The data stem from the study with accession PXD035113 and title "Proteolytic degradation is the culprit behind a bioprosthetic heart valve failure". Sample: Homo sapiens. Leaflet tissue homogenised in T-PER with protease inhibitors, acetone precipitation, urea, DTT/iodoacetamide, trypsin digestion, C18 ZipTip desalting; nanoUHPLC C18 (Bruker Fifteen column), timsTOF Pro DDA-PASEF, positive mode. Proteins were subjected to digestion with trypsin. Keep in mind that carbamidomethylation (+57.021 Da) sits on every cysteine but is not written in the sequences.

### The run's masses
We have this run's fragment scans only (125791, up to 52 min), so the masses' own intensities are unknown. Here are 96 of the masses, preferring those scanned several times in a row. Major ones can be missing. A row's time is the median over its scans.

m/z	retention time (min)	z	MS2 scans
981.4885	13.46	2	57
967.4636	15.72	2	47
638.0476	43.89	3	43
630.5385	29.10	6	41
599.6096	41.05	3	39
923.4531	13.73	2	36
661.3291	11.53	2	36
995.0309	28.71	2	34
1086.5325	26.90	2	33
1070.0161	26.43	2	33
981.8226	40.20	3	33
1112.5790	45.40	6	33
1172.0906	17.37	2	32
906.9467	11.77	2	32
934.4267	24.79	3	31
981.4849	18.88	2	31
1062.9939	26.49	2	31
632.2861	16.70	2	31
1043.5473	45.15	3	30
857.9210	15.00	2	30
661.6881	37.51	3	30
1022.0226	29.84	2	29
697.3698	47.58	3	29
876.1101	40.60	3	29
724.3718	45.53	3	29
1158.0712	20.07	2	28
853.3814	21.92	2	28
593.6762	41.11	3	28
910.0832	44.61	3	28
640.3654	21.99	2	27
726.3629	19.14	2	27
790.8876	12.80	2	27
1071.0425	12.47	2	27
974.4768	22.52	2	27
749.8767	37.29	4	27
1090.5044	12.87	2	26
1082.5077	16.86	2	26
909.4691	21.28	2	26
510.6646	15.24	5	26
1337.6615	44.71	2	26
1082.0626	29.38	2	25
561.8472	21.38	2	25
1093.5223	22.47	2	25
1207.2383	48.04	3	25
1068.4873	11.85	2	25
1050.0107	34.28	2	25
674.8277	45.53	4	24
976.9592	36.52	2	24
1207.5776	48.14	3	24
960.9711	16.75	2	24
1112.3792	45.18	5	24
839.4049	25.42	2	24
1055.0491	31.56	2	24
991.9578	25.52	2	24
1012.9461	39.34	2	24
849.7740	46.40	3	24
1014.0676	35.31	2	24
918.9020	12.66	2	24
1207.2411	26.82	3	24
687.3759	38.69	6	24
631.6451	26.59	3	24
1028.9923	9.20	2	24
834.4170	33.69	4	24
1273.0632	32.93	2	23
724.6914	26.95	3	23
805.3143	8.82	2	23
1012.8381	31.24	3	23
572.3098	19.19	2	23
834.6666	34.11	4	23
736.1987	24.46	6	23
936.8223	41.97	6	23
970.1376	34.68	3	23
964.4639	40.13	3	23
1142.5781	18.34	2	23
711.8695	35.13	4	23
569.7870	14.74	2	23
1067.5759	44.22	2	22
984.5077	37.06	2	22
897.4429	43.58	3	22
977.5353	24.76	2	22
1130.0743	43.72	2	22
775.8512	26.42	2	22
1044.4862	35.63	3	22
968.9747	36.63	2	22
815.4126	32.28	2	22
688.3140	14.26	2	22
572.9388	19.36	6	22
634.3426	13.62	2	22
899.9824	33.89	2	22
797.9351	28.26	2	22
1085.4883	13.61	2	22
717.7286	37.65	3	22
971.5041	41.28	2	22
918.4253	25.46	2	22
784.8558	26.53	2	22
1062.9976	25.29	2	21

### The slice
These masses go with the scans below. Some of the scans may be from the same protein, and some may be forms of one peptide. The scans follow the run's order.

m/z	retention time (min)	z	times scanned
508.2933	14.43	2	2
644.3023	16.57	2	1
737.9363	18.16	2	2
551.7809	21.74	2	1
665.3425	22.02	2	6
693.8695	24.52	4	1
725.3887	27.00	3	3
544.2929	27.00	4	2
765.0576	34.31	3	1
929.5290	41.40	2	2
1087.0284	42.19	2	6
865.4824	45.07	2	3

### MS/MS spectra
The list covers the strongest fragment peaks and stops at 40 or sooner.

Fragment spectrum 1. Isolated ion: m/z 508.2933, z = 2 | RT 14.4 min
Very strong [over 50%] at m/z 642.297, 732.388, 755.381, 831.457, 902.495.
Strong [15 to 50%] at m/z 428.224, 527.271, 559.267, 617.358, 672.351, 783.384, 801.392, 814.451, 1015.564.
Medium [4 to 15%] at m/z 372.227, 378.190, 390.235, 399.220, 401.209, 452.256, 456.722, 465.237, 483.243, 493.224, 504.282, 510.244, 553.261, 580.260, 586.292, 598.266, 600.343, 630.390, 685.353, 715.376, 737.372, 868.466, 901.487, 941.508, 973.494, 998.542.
Sequence: IAVDINKDK
ID confidence: 0.99
Alternatives: none in contention
Peak annotations:
- y3-18, 372.227
- y3, 390.235
- b4, 399.220
- y4, 504.282
- y5, 617.358
- y6, 732.388
- y7, 831.457
- y8, 902.495

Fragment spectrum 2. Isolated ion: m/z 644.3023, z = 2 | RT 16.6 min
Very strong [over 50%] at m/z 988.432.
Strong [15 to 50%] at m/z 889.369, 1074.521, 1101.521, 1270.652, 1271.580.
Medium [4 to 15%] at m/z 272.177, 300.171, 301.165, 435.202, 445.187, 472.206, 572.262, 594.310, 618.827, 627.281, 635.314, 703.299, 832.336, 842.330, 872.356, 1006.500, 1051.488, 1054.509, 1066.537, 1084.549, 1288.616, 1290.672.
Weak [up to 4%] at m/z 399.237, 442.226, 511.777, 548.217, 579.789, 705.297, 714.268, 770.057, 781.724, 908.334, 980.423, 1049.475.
Sequence: WLVGEMHCQK
ID confidence: 0.99
Alternatives: none in contention
Peak annotations:
- a2, 272.177
- b2, 300.171
- b3, 399.237
- y3, 435.202
- y7^2+, 445.187
- y4, 572.262
- y5, 703.299
- y6, 832.336
- y7, 889.369
- y8, 988.432
- y9, 1101.521

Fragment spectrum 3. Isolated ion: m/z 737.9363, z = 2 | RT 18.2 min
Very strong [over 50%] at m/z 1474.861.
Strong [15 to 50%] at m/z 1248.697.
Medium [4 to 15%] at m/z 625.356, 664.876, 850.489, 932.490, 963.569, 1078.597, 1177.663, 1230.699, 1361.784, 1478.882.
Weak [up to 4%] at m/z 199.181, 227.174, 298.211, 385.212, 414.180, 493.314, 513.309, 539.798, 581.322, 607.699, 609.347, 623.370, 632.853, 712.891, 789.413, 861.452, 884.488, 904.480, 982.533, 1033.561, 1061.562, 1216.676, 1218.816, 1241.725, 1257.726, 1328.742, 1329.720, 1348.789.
Sequence: IIAVDINKDKFAK
ID confidence: 0.99
Alternatives: none in contention
Peak annotations:
- a2, 199.181
- b2, 227.174
- b3, 298.211
- y4, 493.314
- y9^2+, 539.798
- b12^2+, 664.876
- y7, 850.489
- y8, 963.569
- y9-17, 1061.562
- y9, 1078.597
- y10, 1177.663
- y11-18, 1230.699
- y11, 1248.697
- b11, 1257.726
- b12, 1328.742
- y12, 1361.784
- prec, 1474.861

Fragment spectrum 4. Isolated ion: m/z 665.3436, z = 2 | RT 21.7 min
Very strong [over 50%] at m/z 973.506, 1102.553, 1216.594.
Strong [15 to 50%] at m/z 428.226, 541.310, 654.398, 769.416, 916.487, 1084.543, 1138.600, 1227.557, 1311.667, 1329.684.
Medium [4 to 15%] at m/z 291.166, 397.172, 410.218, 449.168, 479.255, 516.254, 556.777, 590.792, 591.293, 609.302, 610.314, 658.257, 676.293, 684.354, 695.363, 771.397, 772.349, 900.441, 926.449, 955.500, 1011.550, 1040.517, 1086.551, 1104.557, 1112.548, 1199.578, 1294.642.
Sequence: INEGFDLLHSGK
ID confidence: 0.99
Alternatives: none in contention
Peak annotations:
- y3, 291.166
- b4-17, 397.172
- y4-18, 410.218
- y4, 428.226
- int. EGFD, 449.168
- y5, 541.310
- y6, 654.398
- b6, 676.293
- y7, 769.416
- b7-17, 772.349
- y8, 916.487
- y9-18, 955.500
- y9, 973.506
- y10-18, 1084.543
- y10, 1102.553
- y11-17, 1199.578
- y11, 1216.594
- prec, 1329.684

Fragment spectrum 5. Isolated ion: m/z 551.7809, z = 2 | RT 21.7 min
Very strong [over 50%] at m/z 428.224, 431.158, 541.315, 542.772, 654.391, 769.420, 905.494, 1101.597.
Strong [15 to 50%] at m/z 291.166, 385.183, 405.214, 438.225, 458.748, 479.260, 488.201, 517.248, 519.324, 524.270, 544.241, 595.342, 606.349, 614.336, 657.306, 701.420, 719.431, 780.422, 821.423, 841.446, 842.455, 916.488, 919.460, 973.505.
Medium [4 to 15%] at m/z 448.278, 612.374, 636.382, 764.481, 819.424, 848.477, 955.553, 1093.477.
Relative to scan 4, this peptide measures about 227.13 Da lighter. The peaks in common include that scan's y3, y4, y6, y7, y8 and y9.
Sequence: EGFDLLHSGK
ID confidence: 0.99
Alternatives: none in contention
Peak annotations:
- y3, 291.166
- y4, 428.224
- b4-18, 431.158
- y8^2+, 458.748
- int. DLLH, 479.260
- prec-18^2+, 542.772
- b5-18, 544.241
- y6-18, 636.382
- y6, 654.391
- y7, 769.420
- y8, 916.488
- y9, 973.505

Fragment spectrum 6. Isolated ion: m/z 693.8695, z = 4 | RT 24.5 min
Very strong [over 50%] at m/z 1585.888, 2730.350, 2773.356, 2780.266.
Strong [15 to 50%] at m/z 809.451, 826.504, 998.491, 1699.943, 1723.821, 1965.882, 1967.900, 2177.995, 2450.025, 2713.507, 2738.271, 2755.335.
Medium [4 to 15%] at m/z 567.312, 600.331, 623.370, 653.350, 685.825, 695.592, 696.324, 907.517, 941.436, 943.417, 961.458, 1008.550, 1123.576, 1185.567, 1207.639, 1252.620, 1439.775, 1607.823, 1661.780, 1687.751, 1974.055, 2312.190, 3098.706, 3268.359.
Sequence: AKELGATECINPQDYKKPIQEVLK
ID confidence: 0.60
Alternatives: none in contention
Peak annotations:
- y14^3+, 567.312
- y10^2+, 623.370
- b7-18, 653.350
- y7, 826.504
- b9-17, 943.417
- y13, 1585.888
- y14, 1699.943

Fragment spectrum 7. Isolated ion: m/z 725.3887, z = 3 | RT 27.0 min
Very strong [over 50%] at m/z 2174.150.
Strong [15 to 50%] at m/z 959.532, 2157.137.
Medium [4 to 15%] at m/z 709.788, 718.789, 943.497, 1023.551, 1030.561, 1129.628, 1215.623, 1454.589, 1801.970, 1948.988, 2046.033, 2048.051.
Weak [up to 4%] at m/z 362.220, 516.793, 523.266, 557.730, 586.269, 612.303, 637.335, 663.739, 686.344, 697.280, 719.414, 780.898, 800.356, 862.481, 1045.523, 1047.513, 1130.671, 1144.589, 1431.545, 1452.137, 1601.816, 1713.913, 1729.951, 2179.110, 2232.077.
Sequence: KPFSIEDVEVAPPKAYEVR
ID confidence: 0.90
Alternatives: none in contention
Peak annotations:
- b9^2+, 523.266
- y5, 637.335
- y7, 862.481
- y8, 959.532
- y18^2+, 1023.551
- y9, 1030.561
- b9, 1045.523
- y10, 1129.628
- b10, 1144.589
- b11, 1215.623
- y14, 1601.816
- y17, 1948.988
- y18, 2046.033
- prec, 2174.150

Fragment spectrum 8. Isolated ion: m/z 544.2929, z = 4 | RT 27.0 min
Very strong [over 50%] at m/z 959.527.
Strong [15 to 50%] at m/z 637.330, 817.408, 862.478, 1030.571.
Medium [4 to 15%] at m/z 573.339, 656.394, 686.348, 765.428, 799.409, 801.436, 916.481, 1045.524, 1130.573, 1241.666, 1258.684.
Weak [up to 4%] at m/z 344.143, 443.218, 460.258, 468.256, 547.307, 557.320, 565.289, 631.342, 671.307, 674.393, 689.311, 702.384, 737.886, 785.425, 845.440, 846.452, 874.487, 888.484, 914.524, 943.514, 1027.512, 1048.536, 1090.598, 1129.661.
The same neutral mass as scan 7, in a different charge state and at about the same time. Recurring here: that scan's b9, y5, y7, y8 and y9.
Sequence: KPFSIEDVEVAPPKAYEVR
ID confidence: 0.99
Alternatives: none in contention
Peak annotations:
- int. DVEV, 443.218
- b4, 460.258
- b5, 573.339
- y5, 637.330
- a6, 674.393
- int. PPKAYE, 686.348
- int. PFSIED, 689.311
- b6, 702.384
- y6, 765.428
- b7-18, 799.409
- b7, 817.408
- y7, 862.478
- a8, 888.484
- b8, 916.481
- y8, 959.527
- b9-18, 1027.512
- y9, 1030.571
- b9, 1045.524
- y11-17, 1241.666
- y11, 1258.684

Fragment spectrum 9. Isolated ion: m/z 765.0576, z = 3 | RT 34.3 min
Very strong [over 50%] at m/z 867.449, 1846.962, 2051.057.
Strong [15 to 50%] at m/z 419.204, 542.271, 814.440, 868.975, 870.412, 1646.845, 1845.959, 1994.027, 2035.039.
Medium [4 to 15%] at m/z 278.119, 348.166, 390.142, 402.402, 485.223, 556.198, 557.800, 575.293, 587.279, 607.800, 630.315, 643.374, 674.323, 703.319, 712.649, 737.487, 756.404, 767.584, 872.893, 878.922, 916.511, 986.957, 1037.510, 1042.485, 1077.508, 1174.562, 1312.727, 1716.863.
Sequence: GGGAGFISGLSYLELDNPAGNKR
ID confidence: 0.90
Alternatives: none in contention
Peak annotations:
- b7-18, 542.271
- y7, 756.404
- y16^2+, 867.449
- y15, 1646.845
- y16-17, 1716.863
- y17, 1846.962
- y18, 1994.027
- y19, 2051.057

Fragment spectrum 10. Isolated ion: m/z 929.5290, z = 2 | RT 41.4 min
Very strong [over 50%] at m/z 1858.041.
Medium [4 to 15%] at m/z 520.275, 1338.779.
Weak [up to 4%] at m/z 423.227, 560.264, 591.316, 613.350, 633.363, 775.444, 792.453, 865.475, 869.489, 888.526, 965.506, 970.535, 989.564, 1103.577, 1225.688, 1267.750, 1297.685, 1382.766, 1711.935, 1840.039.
Sequence: KFSLDALITHVLPFEK
ID confidence: 0.99
Alternatives: none in contention
Peak annotations:
- y3, 423.227
- y4, 520.275
- b5, 591.316
- b11^2+, 613.350
- y5, 633.363
- b7, 775.444
- y15^2+, 865.475
- y7, 869.489
- b8, 888.526
- y8, 970.535
- b9, 989.564
- b11, 1225.688
- y11, 1267.750
- b12, 1338.779
- y12, 1382.766
- b15, 1711.935
- prec, 1858.041

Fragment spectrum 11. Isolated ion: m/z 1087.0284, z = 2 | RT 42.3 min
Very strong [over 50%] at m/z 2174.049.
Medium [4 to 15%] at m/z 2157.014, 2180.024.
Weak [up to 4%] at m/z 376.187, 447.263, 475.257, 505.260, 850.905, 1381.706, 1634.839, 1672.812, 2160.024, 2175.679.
Sequence: unidentified

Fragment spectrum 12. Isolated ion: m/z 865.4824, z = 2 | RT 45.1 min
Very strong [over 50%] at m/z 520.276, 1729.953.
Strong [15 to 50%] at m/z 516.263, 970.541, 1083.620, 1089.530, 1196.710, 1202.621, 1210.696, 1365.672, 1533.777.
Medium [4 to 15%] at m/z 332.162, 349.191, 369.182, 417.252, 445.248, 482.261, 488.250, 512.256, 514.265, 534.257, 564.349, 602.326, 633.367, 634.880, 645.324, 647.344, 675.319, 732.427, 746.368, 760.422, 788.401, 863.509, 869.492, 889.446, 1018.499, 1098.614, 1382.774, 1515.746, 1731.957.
Relative to scan 10, the neutral mass is about 128.09 Da lighter. Recurring here: scan 10's y4, y5, y7, y8 and y12. Moved by the same mass: scan 10's b7 to 647.344 (b6 here), b8 to 760.422 (b7 here), b12 to 1210.696 (b11 here).
Sequence: FSLDALITHVLPFEK
ID confidence: 0.99
Alternatives: none in contention
Peak annotations:
- y4, 520.276
- b5, 534.257
- y5, 633.367
- b6, 647.344
- y6, 732.427
- b7, 760.422
- y7, 869.492
- y8, 970.541
- y9, 1083.620
- y10, 1196.710
- b11, 1210.696
- y12, 1382.774
- prec, 1729.953

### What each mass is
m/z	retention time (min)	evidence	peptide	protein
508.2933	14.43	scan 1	IAVDINKDK	ADH1B (or a close relative)
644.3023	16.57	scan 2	WLVGEMHCQK	C7
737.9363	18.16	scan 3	IIAVDINKDKFAK	ADH1B (or a close relative)
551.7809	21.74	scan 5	EGFDLLHSGK	ADH1B (or a close relative)
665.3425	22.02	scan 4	INEGFDLLHSGK	ADH1B (or a close relative)
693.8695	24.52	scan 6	AKELGATECINPQDYKKPIQEVLK (uncertain)	ADH1B (or a close relative), if the peptide is right
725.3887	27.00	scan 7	KPFSIEDVEVAPPKAYEVR	ADH1B
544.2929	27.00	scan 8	KPFSIEDVEVAPPKAYEVR	ADH1B
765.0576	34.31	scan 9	GGGAGFISGLSYLELDNPAGNKR	C7
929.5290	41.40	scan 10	KFSLDALITHVLPFEK	ADH1B (or a close relative)
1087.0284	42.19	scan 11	unknown	-
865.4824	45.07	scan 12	FSLDALITHVLPFEK	ADH1B (or a close relative)

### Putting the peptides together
- Scans 1, 3, 4, 5, 7, 8, 10 and 12: 7 peptides of All-trans-retinol dehydrogenase [NAD(+)] ADH1B (ADH1B, P00325). These scans cover residues 20-38, 220-232 and 340-367 of its 375 residues. 6 of the peptides could also come from a close relative. Scan 6 may belong here too.
- Scans 2 and 9: 2 peptides of Complement component C7 (C7, P10643). These scans cover residues 379-401 and 619-628 of its 843 residues.